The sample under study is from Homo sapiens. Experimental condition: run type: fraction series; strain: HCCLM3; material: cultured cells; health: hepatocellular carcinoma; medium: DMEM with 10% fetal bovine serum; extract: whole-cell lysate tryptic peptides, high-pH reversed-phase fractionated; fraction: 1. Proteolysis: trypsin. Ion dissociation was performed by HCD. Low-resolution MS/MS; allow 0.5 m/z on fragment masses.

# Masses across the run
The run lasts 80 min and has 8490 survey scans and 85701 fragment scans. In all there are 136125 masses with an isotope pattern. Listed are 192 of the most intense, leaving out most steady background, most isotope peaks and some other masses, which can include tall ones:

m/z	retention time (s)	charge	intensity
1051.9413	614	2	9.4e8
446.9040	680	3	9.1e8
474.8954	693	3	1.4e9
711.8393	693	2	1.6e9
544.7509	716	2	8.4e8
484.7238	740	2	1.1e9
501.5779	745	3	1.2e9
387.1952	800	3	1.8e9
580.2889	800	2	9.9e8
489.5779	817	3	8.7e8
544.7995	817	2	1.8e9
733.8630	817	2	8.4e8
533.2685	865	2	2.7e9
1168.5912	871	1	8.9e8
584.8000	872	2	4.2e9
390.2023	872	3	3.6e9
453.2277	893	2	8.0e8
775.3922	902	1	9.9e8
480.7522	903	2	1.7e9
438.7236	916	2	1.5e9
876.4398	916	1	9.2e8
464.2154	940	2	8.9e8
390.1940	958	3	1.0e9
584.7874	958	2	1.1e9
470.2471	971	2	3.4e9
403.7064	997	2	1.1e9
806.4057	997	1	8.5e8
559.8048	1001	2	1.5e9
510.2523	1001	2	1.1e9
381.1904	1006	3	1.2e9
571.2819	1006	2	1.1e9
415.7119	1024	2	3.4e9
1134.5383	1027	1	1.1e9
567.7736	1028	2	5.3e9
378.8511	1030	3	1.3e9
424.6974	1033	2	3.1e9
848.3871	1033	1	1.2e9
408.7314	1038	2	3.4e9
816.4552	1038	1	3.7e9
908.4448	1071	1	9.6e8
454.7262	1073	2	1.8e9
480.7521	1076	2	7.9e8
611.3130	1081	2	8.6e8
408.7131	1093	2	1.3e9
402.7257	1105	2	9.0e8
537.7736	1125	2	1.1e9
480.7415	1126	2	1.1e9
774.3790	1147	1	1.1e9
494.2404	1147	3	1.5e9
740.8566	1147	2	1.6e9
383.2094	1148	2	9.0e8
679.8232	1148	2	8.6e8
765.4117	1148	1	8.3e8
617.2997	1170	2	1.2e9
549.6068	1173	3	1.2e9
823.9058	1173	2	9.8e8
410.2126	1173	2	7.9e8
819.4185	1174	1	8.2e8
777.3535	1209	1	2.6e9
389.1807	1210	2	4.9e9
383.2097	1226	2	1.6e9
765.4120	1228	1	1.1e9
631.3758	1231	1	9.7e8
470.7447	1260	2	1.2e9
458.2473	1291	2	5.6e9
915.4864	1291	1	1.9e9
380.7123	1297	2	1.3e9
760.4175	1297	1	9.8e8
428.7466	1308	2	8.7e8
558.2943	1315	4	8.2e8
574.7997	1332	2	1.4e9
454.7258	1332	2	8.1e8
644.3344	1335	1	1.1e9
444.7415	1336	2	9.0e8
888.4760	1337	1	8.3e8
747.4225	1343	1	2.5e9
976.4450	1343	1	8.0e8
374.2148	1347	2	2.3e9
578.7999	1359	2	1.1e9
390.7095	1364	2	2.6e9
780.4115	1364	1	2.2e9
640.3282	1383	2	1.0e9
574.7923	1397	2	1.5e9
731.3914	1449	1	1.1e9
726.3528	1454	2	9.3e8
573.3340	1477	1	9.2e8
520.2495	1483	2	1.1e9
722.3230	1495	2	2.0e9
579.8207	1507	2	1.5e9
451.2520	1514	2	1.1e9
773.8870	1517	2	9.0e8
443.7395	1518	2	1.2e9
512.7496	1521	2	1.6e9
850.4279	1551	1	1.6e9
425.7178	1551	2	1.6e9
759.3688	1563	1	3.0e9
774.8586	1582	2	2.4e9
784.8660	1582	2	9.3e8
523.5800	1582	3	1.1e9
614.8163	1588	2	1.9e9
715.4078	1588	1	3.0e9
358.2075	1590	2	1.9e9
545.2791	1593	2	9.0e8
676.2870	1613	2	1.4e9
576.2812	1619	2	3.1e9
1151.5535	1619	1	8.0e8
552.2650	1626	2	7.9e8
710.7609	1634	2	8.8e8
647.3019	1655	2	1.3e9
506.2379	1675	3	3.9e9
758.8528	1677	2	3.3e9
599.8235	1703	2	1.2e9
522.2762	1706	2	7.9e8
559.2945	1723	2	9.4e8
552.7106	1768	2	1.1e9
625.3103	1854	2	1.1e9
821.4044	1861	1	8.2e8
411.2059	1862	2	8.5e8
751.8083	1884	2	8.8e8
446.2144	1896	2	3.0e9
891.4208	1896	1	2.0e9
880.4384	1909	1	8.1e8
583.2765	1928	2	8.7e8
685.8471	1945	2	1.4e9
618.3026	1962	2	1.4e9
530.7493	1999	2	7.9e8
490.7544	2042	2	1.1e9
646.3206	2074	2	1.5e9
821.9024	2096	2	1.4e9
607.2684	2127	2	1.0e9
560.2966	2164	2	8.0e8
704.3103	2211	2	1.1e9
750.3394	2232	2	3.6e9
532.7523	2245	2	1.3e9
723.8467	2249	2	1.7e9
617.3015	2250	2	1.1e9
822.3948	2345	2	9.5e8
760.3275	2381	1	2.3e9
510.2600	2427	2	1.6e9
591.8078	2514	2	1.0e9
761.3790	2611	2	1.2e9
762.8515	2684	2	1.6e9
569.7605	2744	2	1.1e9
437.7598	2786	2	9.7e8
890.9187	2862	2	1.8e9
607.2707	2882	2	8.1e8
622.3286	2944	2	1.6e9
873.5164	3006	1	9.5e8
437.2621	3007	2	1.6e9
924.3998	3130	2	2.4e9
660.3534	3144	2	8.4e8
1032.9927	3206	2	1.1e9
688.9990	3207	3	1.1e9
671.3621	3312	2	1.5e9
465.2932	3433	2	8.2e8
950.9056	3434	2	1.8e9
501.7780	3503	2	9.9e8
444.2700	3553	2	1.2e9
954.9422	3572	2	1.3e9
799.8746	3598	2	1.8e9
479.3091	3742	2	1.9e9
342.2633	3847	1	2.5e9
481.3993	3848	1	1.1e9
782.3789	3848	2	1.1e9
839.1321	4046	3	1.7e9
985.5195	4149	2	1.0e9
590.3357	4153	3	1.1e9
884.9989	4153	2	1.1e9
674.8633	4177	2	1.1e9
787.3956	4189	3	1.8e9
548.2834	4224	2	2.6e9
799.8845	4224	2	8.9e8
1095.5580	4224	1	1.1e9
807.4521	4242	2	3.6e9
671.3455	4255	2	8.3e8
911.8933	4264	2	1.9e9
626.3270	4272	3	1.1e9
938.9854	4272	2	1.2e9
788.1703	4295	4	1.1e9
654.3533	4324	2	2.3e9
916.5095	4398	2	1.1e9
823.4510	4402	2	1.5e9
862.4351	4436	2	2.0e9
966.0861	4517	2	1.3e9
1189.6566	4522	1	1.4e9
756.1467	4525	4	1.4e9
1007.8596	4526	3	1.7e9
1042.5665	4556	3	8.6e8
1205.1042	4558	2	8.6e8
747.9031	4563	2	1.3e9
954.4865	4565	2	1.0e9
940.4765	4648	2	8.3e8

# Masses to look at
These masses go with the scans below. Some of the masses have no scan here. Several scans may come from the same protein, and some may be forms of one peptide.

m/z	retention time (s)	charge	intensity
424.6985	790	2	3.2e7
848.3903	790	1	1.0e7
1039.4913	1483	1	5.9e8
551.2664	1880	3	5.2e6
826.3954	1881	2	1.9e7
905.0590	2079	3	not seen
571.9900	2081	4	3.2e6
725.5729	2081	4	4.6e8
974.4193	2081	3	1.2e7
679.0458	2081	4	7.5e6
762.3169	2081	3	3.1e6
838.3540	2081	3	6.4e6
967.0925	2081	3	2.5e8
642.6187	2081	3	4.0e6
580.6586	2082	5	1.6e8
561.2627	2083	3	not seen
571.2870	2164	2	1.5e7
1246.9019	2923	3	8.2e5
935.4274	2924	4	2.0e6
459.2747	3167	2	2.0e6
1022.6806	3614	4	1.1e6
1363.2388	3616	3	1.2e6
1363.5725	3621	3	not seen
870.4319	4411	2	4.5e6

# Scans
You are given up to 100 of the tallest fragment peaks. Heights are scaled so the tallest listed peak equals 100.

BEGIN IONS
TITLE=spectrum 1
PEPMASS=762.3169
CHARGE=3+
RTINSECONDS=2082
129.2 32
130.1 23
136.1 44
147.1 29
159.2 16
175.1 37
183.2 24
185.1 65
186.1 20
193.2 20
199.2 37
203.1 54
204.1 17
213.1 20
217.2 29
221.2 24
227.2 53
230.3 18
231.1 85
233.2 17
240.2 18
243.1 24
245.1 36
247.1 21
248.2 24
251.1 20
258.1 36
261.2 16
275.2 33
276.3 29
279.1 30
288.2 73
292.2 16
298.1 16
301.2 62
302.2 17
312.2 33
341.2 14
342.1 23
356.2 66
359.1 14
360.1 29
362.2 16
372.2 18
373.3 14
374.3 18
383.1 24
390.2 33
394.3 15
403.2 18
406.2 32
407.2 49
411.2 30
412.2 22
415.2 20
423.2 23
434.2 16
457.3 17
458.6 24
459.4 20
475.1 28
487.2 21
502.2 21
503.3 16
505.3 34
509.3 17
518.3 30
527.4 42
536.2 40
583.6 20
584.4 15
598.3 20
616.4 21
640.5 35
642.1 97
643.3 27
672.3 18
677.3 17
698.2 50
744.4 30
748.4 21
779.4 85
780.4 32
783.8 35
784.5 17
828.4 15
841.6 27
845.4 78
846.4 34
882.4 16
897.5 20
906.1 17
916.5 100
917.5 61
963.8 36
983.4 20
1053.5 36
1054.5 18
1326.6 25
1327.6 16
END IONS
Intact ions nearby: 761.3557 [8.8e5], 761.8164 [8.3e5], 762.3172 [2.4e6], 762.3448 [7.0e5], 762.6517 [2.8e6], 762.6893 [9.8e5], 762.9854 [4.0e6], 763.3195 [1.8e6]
Peptide matches:
#1 DDEDEDGDDLLHHHHVSGSR [firm]
From: a variant or close relative of Prelamin-A/C (LMNA, P02545)
Explained peaks: 175.1 y1; 203.1 a2; 231.1 b2; 342.1 b3-H2O; 360.1 b3; 406.2 y4; 475.1 b4; 487.2 y5-H2O; 505.3 y5; 527.4 y9++; 640.5 y11++; 698.2 y12++; 779.4 y7; 780.4 y7 isotope; 783.8 y14++; 841.6 y15++; 906.1 y16++; 916.5 y8; 917.5 y8 isotope; 963.8 y17++; 1053.5 y9; 1054.5 y9 isotope

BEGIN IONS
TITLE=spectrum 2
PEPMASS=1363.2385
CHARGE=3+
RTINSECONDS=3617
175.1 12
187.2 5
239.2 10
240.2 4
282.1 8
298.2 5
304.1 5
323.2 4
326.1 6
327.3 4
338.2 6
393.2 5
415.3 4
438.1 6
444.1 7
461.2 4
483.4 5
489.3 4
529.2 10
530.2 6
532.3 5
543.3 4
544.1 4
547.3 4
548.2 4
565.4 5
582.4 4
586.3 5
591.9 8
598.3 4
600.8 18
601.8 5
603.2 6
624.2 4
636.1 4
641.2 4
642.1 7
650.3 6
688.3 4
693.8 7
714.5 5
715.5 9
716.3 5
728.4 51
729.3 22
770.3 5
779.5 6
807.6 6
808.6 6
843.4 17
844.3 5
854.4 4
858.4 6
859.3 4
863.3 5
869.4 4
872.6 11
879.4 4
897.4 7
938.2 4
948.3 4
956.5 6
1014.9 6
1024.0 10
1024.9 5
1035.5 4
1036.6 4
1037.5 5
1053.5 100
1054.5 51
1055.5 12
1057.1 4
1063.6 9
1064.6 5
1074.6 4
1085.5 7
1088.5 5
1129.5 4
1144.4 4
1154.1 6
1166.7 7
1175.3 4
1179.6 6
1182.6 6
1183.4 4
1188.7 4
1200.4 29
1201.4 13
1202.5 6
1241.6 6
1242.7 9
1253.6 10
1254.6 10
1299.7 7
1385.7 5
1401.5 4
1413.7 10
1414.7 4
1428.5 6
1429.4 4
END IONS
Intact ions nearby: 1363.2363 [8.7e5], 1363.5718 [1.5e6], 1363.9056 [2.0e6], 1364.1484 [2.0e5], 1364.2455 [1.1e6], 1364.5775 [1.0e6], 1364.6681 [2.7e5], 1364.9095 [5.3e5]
Peptide matches:
#1 HTEDREEGMDVEEGEMGDEEAPTTC[Carbamidomethyl]SIPIDYNLYR [firm]
From: THO complex subunit 1 (THOC1, Q96FV9)
Explained peaks: 175.1 y1; 239.2 b2; 338.2 y2; 547.3 y4-H2O; 565.4 y4; 600.8 b10++; 728.4 y5; 729.3 y5 isotope; 843.4 y6; 844.3 y6 isotope; 872.6 b15++; 879.4 b7-H2O; 897.4 b7; 956.5 y7; 1024.0 b18++; 1035.5 y8-H2O; 1053.5 y8; 1054.5 y8 isotope; 1085.5 b9; 1088.5 b19++; 1166.7 y9; 1200.4 b10; 1201.4 b10 isotope; 1253.6 y10; 1254.6 y10 isotope; 1413.7 y11; 1414.7 y11 isotope; 1428.5 b12; 1429.4 b12 isotope

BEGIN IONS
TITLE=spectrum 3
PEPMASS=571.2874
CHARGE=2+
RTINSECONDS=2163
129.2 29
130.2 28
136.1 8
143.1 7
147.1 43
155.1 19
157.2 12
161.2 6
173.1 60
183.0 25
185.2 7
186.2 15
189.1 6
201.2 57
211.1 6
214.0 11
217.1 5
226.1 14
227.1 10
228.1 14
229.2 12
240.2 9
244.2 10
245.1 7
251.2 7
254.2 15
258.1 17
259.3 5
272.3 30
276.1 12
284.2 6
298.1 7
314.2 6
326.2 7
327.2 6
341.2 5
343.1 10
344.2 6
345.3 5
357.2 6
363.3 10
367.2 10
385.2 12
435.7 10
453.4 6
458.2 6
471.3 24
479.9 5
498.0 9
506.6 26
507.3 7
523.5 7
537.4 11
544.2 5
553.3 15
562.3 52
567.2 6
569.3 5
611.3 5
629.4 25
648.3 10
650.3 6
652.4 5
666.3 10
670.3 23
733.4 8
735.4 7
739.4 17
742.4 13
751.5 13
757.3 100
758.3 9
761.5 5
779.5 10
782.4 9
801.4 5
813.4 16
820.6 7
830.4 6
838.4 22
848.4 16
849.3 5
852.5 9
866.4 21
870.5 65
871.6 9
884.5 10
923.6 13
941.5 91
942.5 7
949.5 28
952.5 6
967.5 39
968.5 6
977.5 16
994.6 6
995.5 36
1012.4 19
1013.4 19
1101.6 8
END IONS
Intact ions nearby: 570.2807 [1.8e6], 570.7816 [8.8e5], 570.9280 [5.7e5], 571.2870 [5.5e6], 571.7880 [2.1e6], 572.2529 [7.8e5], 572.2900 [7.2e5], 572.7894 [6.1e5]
Peptide matches: unidentified

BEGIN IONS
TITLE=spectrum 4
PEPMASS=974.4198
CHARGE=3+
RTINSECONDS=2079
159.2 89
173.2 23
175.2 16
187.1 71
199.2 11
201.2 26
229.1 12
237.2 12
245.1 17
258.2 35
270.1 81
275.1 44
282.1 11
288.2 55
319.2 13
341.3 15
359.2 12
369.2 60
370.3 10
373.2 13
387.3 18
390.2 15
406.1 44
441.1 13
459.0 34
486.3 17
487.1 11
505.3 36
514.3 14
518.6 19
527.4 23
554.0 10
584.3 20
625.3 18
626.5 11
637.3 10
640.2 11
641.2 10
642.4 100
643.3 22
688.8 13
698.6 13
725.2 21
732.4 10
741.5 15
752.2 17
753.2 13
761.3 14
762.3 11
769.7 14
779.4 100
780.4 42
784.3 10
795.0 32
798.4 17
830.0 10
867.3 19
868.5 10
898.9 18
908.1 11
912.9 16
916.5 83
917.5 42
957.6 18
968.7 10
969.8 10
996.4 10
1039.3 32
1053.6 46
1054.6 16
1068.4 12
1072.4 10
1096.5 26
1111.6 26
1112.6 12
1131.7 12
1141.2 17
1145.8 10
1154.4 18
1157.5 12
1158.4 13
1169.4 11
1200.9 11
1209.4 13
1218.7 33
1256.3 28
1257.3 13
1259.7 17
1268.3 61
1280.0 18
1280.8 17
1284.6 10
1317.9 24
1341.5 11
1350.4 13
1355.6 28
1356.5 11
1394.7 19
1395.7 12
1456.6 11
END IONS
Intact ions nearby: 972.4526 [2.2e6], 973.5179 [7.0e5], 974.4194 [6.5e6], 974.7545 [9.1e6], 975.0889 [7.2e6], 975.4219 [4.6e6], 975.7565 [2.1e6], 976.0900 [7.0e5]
Peptide matches: no confident match

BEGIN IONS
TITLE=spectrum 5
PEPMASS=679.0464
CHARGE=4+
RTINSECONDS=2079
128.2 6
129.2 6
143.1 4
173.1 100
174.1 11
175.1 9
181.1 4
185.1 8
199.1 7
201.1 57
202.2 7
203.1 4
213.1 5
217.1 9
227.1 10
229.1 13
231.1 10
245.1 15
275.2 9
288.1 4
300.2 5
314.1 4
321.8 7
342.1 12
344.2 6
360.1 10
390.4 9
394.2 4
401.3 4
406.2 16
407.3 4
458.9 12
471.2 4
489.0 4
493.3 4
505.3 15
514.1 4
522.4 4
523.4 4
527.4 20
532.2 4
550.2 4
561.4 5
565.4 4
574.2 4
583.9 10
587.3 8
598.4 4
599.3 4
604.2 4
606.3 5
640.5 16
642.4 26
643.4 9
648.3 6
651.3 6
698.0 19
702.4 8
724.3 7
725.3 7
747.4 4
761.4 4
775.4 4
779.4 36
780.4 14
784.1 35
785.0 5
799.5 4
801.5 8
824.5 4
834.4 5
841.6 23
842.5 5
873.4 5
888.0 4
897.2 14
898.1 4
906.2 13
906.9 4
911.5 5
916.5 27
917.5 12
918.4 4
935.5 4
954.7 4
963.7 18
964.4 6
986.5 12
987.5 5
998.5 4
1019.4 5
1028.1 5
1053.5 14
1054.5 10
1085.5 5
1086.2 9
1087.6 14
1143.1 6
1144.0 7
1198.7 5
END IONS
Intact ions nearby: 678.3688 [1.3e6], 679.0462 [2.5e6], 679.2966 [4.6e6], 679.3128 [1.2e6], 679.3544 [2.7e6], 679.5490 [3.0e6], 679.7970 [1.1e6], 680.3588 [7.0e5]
Compared with scan 1, this peptide measures about 428.23 Da heavier. The two peak together, so the shorter may have broken off the longer in the ion source. The peaks in common include scan 1's y9, y9++, y11++, y12++, y14++, y15++, y16++ and y17++.
Peptide matches:
#1 TVVEDDEDEDGDDLLHHHHVSGSR [firm]
From: a variant or close relative of Prelamin-A/C (LMNA, P02545)
Explained peaks: 173.1 a2; 175.1 y1; 201.1 b2; 245.1 y2-NH3; 300.2 b3; 390.4 y7++; 406.2 y4; 407.3 y4 isotope; 458.9 y8++; 505.3 y5; 527.4 y9++; 583.9 y10++; 640.5 y11++; 642.4 y6; 643.4 y6 isotope; 698.0 y12++; 761.4 y7-H2O; 779.4 y7; 780.4 y7 isotope; 784.1 y14++; 841.6 y15++; 906.2 y16++; 916.5 y8; 917.5 y8 isotope; 963.7 y17++; 1053.5 y9; 1054.5 y9 isotope; 1085.5 y19++; 1143.1 y20++

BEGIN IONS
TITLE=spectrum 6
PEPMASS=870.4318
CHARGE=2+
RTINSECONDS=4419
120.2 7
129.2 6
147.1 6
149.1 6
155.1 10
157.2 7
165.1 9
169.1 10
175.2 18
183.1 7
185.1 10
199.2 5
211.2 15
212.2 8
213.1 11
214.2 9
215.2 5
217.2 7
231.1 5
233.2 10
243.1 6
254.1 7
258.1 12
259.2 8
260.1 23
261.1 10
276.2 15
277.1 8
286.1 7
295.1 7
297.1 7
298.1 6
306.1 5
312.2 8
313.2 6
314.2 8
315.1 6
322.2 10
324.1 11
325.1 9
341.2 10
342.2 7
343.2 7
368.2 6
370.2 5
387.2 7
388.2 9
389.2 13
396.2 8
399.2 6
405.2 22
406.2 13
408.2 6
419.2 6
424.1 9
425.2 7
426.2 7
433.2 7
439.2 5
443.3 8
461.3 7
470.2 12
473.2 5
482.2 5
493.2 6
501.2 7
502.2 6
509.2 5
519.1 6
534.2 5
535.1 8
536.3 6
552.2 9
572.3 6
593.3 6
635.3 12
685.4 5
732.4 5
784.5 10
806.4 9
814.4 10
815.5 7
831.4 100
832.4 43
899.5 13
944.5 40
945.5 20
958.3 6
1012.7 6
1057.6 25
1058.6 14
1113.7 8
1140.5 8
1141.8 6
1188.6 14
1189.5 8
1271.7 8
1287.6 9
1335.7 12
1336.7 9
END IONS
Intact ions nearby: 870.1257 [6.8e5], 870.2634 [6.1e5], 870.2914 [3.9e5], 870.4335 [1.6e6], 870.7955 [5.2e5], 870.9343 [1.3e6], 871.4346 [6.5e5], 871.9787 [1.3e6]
Peptide matches: no confident match

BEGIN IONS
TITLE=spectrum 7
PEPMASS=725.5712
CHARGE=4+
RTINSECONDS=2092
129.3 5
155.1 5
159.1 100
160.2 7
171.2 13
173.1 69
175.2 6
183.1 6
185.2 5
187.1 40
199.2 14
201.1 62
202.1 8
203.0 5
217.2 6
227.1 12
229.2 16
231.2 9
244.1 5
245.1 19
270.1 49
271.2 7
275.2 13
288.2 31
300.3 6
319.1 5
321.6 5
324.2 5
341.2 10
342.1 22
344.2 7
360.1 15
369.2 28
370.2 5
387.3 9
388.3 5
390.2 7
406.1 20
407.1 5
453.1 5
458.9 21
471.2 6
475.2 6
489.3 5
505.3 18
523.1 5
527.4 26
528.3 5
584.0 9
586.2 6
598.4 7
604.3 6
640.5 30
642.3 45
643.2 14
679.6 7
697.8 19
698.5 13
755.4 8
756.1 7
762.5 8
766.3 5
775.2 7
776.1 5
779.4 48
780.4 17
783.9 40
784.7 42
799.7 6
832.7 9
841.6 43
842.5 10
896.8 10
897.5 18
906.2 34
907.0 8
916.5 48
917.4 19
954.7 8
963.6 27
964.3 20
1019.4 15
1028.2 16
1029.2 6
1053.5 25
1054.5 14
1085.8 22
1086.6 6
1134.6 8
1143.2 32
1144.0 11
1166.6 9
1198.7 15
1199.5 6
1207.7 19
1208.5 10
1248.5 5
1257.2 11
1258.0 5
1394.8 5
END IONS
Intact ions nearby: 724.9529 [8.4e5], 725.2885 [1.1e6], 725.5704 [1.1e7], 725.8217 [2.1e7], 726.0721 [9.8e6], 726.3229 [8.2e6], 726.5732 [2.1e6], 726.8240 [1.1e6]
Against scan 5, this peptide measures about 186.10 Da heavier. The two peak together, so the shorter may have broken off the longer in the ion source. Recurring here: scan 5's y11++, y12++, y14++, y15++, y16++, y17++, y19++ and y20++. Shifted by that mass: scan 5's b2 to 387.3 (b4 here).
Peptide matches:
#1 SVTVVEDDEDEDGDDLLHHHHVSGSR [firm]
From: a variant or close relative of Prelamin-A/C (LMNA, P02545)
Explained peaks: 159.1 a2; 175.2 y1; 187.1 b2; 245.1 y2-NH3; 270.1 b3-H2O; 288.2 b3; 319.1 y3; 321.6 y6++; 369.2 b4-H2O; 370.2 b4-H2O isotope; 387.3 b4; 390.2 y7++; 406.1 y4; 407.1 y4 isotope; 458.9 y8++; 505.3 y5; 527.4 y9++; 584.0 y10++; 640.5 y11++; 642.3 y6; 643.2 y6 isotope; 697.8 y12++; 755.4 y13++; 762.5 y20+++ or y7-NH3; 779.4 y7; 780.4 y7 isotope; 783.9 y14++; 841.6 y15++; 906.2 y16++; 916.5 y8; 917.4 y8 isotope; 963.6 y17++; 1028.2 y18++; 1053.5 y9; 1054.5 y9 isotope; 1085.8 y19++; 1143.2 y20++; 1166.6 y10; 1207.7 y21++; 1257.2 y22++; 1394.8 y12

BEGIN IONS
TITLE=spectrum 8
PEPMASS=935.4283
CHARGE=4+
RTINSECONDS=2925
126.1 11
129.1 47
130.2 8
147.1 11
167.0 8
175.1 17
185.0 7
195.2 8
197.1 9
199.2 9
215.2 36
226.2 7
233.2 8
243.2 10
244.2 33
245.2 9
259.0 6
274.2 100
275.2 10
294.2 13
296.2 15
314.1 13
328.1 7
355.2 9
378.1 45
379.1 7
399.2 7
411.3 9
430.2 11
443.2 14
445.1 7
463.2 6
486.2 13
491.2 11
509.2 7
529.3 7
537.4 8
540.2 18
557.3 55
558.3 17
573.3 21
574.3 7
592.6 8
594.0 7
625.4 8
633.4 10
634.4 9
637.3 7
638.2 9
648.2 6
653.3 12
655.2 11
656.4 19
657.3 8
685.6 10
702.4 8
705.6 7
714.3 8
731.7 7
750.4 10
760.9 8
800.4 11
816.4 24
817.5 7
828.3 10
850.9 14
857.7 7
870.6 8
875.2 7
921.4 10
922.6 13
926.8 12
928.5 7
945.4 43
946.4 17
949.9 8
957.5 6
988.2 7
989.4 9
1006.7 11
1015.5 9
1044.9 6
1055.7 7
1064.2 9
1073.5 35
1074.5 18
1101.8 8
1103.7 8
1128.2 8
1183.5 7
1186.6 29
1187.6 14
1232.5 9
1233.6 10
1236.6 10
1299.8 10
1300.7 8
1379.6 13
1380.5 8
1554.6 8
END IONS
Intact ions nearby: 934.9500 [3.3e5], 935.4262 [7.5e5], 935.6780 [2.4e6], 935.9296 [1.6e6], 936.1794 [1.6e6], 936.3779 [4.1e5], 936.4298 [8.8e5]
Peptide matches:
#1 ELPPPSEEIKTGEDEDEEDNDALLKENESPDVR [firm]
From: THO complex subunit 1 (THOC1, Q96FV9)
Explained peaks: 175.1 y1; 195.2 y3++; 215.2 a2; 243.2 b2; 274.2 y2; 486.2 y4; 537.4 y9++; 573.3 y5; 574.3 y5 isotope; 594.0 y10++; 702.4 y6; 750.4 b7; 800.4 y14++; 816.4 y7; 817.5 y7 isotope; 922.6 y16++; 945.4 y8; 946.4 y8 isotope; 1073.5 y9; 1074.5 y9 isotope; 1103.7 b10-NH3; 1186.6 y10; 1187.6 y10 isotope; 1299.8 y11; 1300.7 y11 isotope

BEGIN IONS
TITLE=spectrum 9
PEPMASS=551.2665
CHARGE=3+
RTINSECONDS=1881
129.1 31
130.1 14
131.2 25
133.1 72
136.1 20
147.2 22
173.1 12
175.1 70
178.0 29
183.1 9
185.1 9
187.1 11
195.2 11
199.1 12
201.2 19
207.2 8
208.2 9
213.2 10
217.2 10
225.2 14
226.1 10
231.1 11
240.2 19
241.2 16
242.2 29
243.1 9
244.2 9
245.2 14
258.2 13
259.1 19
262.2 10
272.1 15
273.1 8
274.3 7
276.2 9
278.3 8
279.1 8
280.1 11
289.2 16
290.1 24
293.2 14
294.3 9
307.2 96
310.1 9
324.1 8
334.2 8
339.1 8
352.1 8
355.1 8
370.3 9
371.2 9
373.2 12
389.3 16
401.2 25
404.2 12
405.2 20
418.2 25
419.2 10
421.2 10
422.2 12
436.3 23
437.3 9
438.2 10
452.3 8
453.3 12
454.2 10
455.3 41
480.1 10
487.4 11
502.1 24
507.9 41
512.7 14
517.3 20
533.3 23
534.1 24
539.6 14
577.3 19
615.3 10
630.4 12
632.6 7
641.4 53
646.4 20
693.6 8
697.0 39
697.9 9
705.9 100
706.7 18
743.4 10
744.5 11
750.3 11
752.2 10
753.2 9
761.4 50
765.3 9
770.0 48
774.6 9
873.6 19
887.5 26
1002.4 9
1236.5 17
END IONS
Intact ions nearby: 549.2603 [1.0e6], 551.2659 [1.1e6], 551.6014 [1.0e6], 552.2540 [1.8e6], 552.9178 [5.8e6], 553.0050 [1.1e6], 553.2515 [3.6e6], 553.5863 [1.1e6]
Peptide matches:
#1 LQEKEDLQELNDR with a sodium ion in place of a proton (+21.982 Da); the site is not settled [good]
From: Prelamin-A/C (LMNA, P02545)
Explained peaks: 175.1 y1; 225.2 b2-NH3; 242.2 b2; 290.1 y2; 404.2 y3; 517.3 y4; 577.3 y9++; 632.6 y10-H2O++; 641.4 y10++; 646.4 y5; 697.0 y11-H2O++; 705.9 y11++; 765.3 b6; 770.0 y12++; 887.5 y7

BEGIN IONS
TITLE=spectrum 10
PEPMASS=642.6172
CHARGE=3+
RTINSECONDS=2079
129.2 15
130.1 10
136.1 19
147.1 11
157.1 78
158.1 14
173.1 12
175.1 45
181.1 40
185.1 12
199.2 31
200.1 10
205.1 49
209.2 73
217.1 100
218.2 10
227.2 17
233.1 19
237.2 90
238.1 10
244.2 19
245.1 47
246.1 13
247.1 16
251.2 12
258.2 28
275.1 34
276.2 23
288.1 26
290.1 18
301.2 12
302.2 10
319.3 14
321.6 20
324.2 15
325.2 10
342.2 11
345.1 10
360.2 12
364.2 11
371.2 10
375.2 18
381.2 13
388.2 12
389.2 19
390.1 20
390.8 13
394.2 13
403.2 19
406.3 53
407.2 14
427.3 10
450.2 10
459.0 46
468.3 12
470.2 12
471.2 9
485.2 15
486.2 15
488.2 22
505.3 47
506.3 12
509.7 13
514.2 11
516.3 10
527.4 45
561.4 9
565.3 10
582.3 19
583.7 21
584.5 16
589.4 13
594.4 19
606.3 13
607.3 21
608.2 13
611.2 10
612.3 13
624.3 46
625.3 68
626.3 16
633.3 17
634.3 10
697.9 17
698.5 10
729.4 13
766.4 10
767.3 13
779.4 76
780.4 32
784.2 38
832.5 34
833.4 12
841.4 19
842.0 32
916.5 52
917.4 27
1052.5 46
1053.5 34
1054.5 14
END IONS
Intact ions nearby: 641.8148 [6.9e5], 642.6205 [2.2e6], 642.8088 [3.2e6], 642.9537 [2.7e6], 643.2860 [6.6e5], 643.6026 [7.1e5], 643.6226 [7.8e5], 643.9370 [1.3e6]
Relative to scan 1, the neutral mass is about 359.10 Da lighter. The two peak together, so the shorter may have broken off the longer in the ion source. The peaks in common include scan 1's y4, y5, y7, y8, y9++, y12++, y14++ and y15++.
Peptide matches:
#1 DEDGDDLLHHHHVSGSR [firm]
From: a variant or close relative of Prelamin-A/C (LMNA, P02545)
Explained peaks: 157.1 y1-H2O; 175.1 y1; 217.1 a2; 244.2 y2-H2O; 245.1 b2; 301.2 y3-H2O; 319.3 y3; 342.2 b3-H2O; 360.2 b3; 406.3 y4; 407.2 y4 isotope; 459.0 y8++; 488.2 y5-NH3; 505.3 y5; 506.3 y5 isotope; 514.2 b5-H2O; 527.4 y9++; 697.9 y12++; 779.4 y7; 780.4 y7 isotope; 784.2 y14++; 841.4 y15++; 916.5 y8; 917.4 y8 isotope

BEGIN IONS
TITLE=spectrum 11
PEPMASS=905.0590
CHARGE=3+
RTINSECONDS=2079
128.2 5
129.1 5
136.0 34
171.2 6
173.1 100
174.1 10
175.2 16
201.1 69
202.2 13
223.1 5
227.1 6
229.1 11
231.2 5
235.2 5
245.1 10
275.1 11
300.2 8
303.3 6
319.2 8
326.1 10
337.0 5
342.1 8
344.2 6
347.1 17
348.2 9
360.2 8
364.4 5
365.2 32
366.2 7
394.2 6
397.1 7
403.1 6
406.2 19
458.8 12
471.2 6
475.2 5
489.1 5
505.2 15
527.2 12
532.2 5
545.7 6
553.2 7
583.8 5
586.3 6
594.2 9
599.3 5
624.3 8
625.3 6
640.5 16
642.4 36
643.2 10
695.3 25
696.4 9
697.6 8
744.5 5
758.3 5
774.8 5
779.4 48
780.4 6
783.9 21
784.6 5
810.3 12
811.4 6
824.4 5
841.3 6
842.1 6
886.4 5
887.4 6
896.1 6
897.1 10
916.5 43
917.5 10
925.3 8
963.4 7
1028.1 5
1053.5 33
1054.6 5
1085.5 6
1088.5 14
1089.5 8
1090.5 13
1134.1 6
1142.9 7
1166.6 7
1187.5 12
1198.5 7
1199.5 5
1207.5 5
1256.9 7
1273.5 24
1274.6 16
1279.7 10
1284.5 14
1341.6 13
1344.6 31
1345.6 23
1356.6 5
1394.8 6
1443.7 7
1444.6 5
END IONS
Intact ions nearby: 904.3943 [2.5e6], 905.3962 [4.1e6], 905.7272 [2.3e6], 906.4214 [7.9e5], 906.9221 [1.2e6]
The same neutral mass as scan 5, at another charge and at about the same time. Recurring here: that scan's y8++, y9, y10++, y11++, y14++, y17++, y19++ and y20++.
Peptide matches:
#1 TVVEDDEDEDGDDLLHHHHVSGSR [firm]
From: a variant or close relative of Prelamin-A/C (LMNA, P02545)
Explained peaks: 173.1 a2; 175.2 y1; 201.1 b2; 245.1 y2-NH3; 300.2 b3; 319.2 y3; 406.2 y4; 458.8 y8++; 505.2 y5; 527.2 y9++ or b5-NH3; 583.8 y10++; 624.3 y6-H2O; 640.5 y11++; 642.4 y6; 779.4 y7; 780.4 y7 isotope; 783.9 y14++; 897.1 y16-H2O++; 916.5 y8; 917.5 y8 isotope; 963.4 y17++; 1053.5 y9; 1054.6 y9 isotope; 1085.5 y19++; 1142.9 y20++; 1166.6 y10; 1207.5 y21++; 1279.7 y11; 1394.8 y12

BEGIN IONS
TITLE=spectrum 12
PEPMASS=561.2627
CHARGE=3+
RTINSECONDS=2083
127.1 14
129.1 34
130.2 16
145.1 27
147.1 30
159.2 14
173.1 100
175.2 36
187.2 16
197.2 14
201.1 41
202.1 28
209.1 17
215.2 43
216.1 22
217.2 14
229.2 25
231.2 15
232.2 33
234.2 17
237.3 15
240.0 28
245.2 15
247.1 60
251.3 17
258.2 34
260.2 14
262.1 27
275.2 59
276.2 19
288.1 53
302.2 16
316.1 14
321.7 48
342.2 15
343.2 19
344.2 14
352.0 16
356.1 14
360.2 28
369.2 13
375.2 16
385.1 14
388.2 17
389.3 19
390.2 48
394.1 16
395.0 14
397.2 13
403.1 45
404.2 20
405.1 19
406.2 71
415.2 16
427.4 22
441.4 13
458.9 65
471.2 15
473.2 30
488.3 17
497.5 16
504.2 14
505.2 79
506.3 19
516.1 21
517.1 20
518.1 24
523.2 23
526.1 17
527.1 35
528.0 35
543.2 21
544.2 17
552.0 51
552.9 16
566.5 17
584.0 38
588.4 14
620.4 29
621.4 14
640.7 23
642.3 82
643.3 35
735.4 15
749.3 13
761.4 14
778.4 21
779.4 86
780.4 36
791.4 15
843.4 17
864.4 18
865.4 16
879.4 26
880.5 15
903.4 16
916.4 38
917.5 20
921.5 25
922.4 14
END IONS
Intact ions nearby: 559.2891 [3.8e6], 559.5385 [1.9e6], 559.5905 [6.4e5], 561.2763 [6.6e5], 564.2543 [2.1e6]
Against scan 10, the neutral mass is about 244.06 Da lighter. The peaks in common include that scan's y1, y4, y5, y7, y8, y8++ and y9++.
Peptide matches:
#1 DGDDLLHHHHVSGSR [firm]
From: a variant or close relative of Prelamin-A/C (LMNA, P02545)
Explained peaks: 145.1 a2; 173.1 b2; 175.2 y1; 262.1 y2; 288.1 b3; 302.2 y3-NH3 or b8+++; 321.7 y6++; 385.1 b4-H2O; 388.2 y4-H2O; 390.2 y7++; 403.1 b4; 406.2 y4; 458.9 y8++; 505.2 y5; 506.3 y5 isotope; 516.1 b5; 527.1 y9++; 584.0 y10++; 642.3 y6; 643.3 y6 isotope; 779.4 y7; 780.4 y7 isotope; 903.4 b8; 916.4 y8; 917.5 y8 isotope

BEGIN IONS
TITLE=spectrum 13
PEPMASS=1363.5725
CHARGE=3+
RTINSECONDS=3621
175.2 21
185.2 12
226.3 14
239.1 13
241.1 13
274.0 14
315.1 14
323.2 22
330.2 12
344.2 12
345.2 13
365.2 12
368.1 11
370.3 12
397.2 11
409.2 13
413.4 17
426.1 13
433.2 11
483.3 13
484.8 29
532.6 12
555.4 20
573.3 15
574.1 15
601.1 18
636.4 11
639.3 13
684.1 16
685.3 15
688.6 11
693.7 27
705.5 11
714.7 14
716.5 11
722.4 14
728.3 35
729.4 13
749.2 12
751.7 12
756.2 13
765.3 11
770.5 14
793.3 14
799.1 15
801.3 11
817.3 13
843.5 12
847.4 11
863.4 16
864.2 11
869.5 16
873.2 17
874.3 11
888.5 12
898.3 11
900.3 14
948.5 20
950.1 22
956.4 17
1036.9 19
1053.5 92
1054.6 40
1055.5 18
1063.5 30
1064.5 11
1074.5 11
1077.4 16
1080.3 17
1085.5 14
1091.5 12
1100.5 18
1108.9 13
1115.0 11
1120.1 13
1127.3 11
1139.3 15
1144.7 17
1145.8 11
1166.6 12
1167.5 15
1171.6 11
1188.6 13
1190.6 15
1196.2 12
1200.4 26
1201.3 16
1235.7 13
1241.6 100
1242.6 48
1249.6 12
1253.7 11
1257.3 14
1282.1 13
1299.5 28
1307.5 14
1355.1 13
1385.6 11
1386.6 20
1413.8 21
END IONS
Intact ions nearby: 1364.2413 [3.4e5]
Peptide matches:
#1 HTEDREEGMDVEEGEMGDEEAPTTC[Carbamidomethyl]SIPIDYNLYR as its M+1 isotope [firm]
From: THO complex subunit 1 (THOC1, Q96FV9)
Explained peaks: 175.2 y1; 226.3 y3++; 239.1 b2; 368.1 b3; 483.3 b4; 639.3 b5; 728.3 y5; 729.4 y5 isotope; 843.5 y6; 1053.5 y8; 1054.6 y8 isotope; 1085.5 b9; 1166.6 y9; 1188.6 b21++; 1200.4 b10; 1201.3 b10 isotope; 1253.7 y10; 1299.5 b11; 1413.8 y11

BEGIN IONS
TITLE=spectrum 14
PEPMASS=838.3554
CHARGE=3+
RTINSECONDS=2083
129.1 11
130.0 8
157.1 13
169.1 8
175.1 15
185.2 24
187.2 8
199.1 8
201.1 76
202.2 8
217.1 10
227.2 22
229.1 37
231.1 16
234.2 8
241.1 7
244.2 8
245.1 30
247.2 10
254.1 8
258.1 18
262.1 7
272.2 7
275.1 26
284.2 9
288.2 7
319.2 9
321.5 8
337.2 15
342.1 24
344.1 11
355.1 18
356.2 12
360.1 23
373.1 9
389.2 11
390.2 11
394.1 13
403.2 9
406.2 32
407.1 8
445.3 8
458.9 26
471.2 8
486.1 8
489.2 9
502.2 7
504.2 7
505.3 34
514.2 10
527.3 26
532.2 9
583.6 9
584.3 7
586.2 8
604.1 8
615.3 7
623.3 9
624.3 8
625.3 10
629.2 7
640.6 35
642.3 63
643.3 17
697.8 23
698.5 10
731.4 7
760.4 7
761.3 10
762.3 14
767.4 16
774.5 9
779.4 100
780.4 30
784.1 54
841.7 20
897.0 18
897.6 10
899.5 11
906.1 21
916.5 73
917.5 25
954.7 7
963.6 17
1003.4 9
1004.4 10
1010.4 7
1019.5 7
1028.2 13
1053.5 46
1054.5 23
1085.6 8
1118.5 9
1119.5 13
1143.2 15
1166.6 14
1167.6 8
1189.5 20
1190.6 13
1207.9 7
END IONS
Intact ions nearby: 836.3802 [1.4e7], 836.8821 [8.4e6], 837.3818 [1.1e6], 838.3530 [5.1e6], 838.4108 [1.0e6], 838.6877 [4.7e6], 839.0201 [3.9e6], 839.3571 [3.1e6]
Against scan 11, the neutral mass is about 200.11 Da lighter. The peaks in common include that scan's y8++, y9, y10, y11++, y14++, y17++, y19++ and y20++.
Peptide matches:
#1 VEDDEDEDGDDLLHHHHVSGSR [firm]
From: a variant or close relative of Prelamin-A/C (LMNA, P02545)
Explained peaks: 157.1 y1-H2O; 175.1 y1; 201.1 a2; 229.1 b2; 244.2 y2-H2O; 262.1 y2; 319.2 y3; 344.1 b3; 389.2 y4-NH3; 406.2 y4; 407.1 y4 isotope; 458.9 y8++; 505.3 y5; 527.3 y9++; 625.3 y6-NH3; 640.6 y11++; 642.3 y6; 643.3 y6 isotope; 762.3 y7-NH3 or y20+++; 779.4 y7; 780.4 y7 isotope; 784.1 y14++; 841.7 y15++; 906.1 y16++; 916.5 y8; 917.5 y8 isotope; 963.6 y17++; 1004.4 b9; 1028.2 y18++; 1053.5 y9; 1085.6 y19++; 1119.5 b10; 1143.2 y20++; 1166.6 y10; 1167.6 y10 isotope

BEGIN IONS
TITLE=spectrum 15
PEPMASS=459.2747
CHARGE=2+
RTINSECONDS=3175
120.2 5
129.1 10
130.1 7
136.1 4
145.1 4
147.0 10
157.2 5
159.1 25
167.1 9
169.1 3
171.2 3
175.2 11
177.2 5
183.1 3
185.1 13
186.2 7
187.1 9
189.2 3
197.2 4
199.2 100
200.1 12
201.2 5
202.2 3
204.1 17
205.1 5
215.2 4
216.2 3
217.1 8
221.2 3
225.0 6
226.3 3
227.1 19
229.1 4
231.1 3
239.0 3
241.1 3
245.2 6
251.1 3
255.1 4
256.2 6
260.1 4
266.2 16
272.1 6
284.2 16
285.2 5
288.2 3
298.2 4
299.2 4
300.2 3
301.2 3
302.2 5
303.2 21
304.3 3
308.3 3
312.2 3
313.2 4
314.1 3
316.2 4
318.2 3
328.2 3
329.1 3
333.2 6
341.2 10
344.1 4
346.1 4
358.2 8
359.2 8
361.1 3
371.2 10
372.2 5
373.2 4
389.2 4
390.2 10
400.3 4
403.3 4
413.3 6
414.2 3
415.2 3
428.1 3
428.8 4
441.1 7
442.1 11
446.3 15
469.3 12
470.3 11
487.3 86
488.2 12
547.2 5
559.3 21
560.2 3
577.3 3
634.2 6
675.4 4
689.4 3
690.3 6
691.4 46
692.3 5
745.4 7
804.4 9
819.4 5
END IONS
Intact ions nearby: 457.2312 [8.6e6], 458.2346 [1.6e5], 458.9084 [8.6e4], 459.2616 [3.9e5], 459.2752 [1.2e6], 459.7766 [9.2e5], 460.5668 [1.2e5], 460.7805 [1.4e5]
Peptide matches:
#1 LIGFPSVGK [firm]
From: Developmentally-regulated GTP-binding protein 2 (DRG2, P55039)
Explained peaks: 129.1 y1-H2O; 147.0 y1; 187.1 y2-NH3; 199.2 a2; 204.1 y2; 227.1 b2; 256.2 a3; 266.2 b3-H2O; 284.2 b3; 303.2 y3; 390.2 y4; 487.3 y5; 488.2 y5 isotope; 691.4 y7; 692.3 y7 isotope; 804.4 y8

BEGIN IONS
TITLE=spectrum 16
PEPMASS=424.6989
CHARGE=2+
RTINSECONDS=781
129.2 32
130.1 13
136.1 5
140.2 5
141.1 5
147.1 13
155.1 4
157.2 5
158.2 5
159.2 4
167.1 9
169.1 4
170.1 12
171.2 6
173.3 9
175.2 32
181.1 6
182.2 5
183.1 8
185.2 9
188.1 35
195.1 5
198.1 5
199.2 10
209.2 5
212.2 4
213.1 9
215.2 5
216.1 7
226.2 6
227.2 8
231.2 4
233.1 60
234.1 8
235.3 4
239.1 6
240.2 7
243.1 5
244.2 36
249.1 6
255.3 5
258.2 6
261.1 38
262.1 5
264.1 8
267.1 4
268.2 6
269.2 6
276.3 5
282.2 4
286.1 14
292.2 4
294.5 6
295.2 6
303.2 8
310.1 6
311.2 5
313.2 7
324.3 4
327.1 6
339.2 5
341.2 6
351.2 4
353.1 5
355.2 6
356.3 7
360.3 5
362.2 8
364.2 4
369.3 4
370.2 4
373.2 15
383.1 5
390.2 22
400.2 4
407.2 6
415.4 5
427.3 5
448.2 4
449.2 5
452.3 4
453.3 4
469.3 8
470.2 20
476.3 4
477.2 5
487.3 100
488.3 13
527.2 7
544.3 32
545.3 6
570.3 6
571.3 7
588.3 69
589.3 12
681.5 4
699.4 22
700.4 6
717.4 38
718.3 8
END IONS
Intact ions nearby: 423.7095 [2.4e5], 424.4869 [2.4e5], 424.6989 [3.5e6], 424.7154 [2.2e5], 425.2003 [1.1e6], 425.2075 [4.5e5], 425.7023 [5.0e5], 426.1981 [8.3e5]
Peptide matches:
#1 METPSQR [firm]
From: Prelamin-A/C (LMNA, P02545)
Explained peaks: 157.2 y1-H2O; 175.2 y1; 233.1 a2; 243.1 b2-H2O; 244.2 y4++; 261.1 b2; 303.2 y2; 362.2 b3; 373.2 y3-NH3; 390.2 y3; 469.3 y4-H2O; 470.2 y4-NH3; 487.3 y4; 488.3 y4 isotope; 570.3 y5-H2O; 571.3 y5-NH3; 588.3 y5; 589.3 y5 isotope; 699.4 y6-H2O; 717.4 y6; 718.3 y6 isotope

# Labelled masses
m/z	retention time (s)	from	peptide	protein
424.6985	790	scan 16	METPSQR	LMNA
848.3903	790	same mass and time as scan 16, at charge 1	METPSQR	LMNA
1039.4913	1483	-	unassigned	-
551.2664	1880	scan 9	LQEKEDLQELNDR + a sodium ion in place of a proton (+21.982 Da) (site open)	LMNA
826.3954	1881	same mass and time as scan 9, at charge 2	LQEKEDLQELNDR with a sodium ion in place of a proton (+21.982 Da); the site is not settled	LMNA
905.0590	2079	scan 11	TVVEDDEDEDGDDLLHHHHVSGSR	a variant or close relative of LMNA
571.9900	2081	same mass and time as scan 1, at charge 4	DDEDEDGDDLLHHHHVSGSR	a variant or close relative of LMNA
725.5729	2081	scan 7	SVTVVEDDEDEDGDDLLHHHHVSGSR	a variant or close relative of LMNA
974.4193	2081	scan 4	unassigned	-
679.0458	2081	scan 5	TVVEDDEDEDGDDLLHHHHVSGSR	a variant or close relative of LMNA
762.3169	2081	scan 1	DDEDEDGDDLLHHHHVSGSR	a variant or close relative of LMNA
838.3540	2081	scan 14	VEDDEDEDGDDLLHHHHVSGSR	a variant or close relative of LMNA
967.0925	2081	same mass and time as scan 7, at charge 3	SVTVVEDDEDEDGDDLLHHHHVSGSR	a variant or close relative of LMNA
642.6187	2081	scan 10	DEDGDDLLHHHHVSGSR	a variant or close relative of LMNA
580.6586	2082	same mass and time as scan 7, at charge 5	SVTVVEDDEDEDGDDLLHHHHVSGSR	a variant or close relative of LMNA
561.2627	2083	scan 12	DGDDLLHHHHVSGSR	a variant or close relative of LMNA
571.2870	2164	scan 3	unassigned	-
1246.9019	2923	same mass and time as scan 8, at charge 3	ELPPPSEEIKTGEDEDEEDNDALLKENESPDVR	THOC1
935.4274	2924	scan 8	ELPPPSEEIKTGEDEDEEDNDALLKENESPDVR	THOC1
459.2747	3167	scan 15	LIGFPSVGK	DRG2
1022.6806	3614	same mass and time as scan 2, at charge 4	HTEDREEGMDVEEGEMGDEEAPTTC[Carbamidomethyl]SIPIDYNLYR	THOC1
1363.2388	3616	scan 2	HTEDREEGMDVEEGEMGDEEAPTTC[Carbamidomethyl]SIPIDYNLYR	THOC1
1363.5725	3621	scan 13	HTEDREEGMDVEEGEMGDEEAPTTC[Carbamidomethyl]SIPIDYNLYR as its M+1 isotope	THOC1
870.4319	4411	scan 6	unassigned	-

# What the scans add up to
- Scans 1, 5, 7, 9, 10, 11, 12, 14 and 16: 8 peptides of Prelamin-A/C (LMNA, P02545) or of its close relatives.
- Scans 2, 8 and 13: 2 peptides of THO complex subunit 1 (THOC1, Q96FV9). These scans cover residues 202-236 and 532-564 of its 657 residues.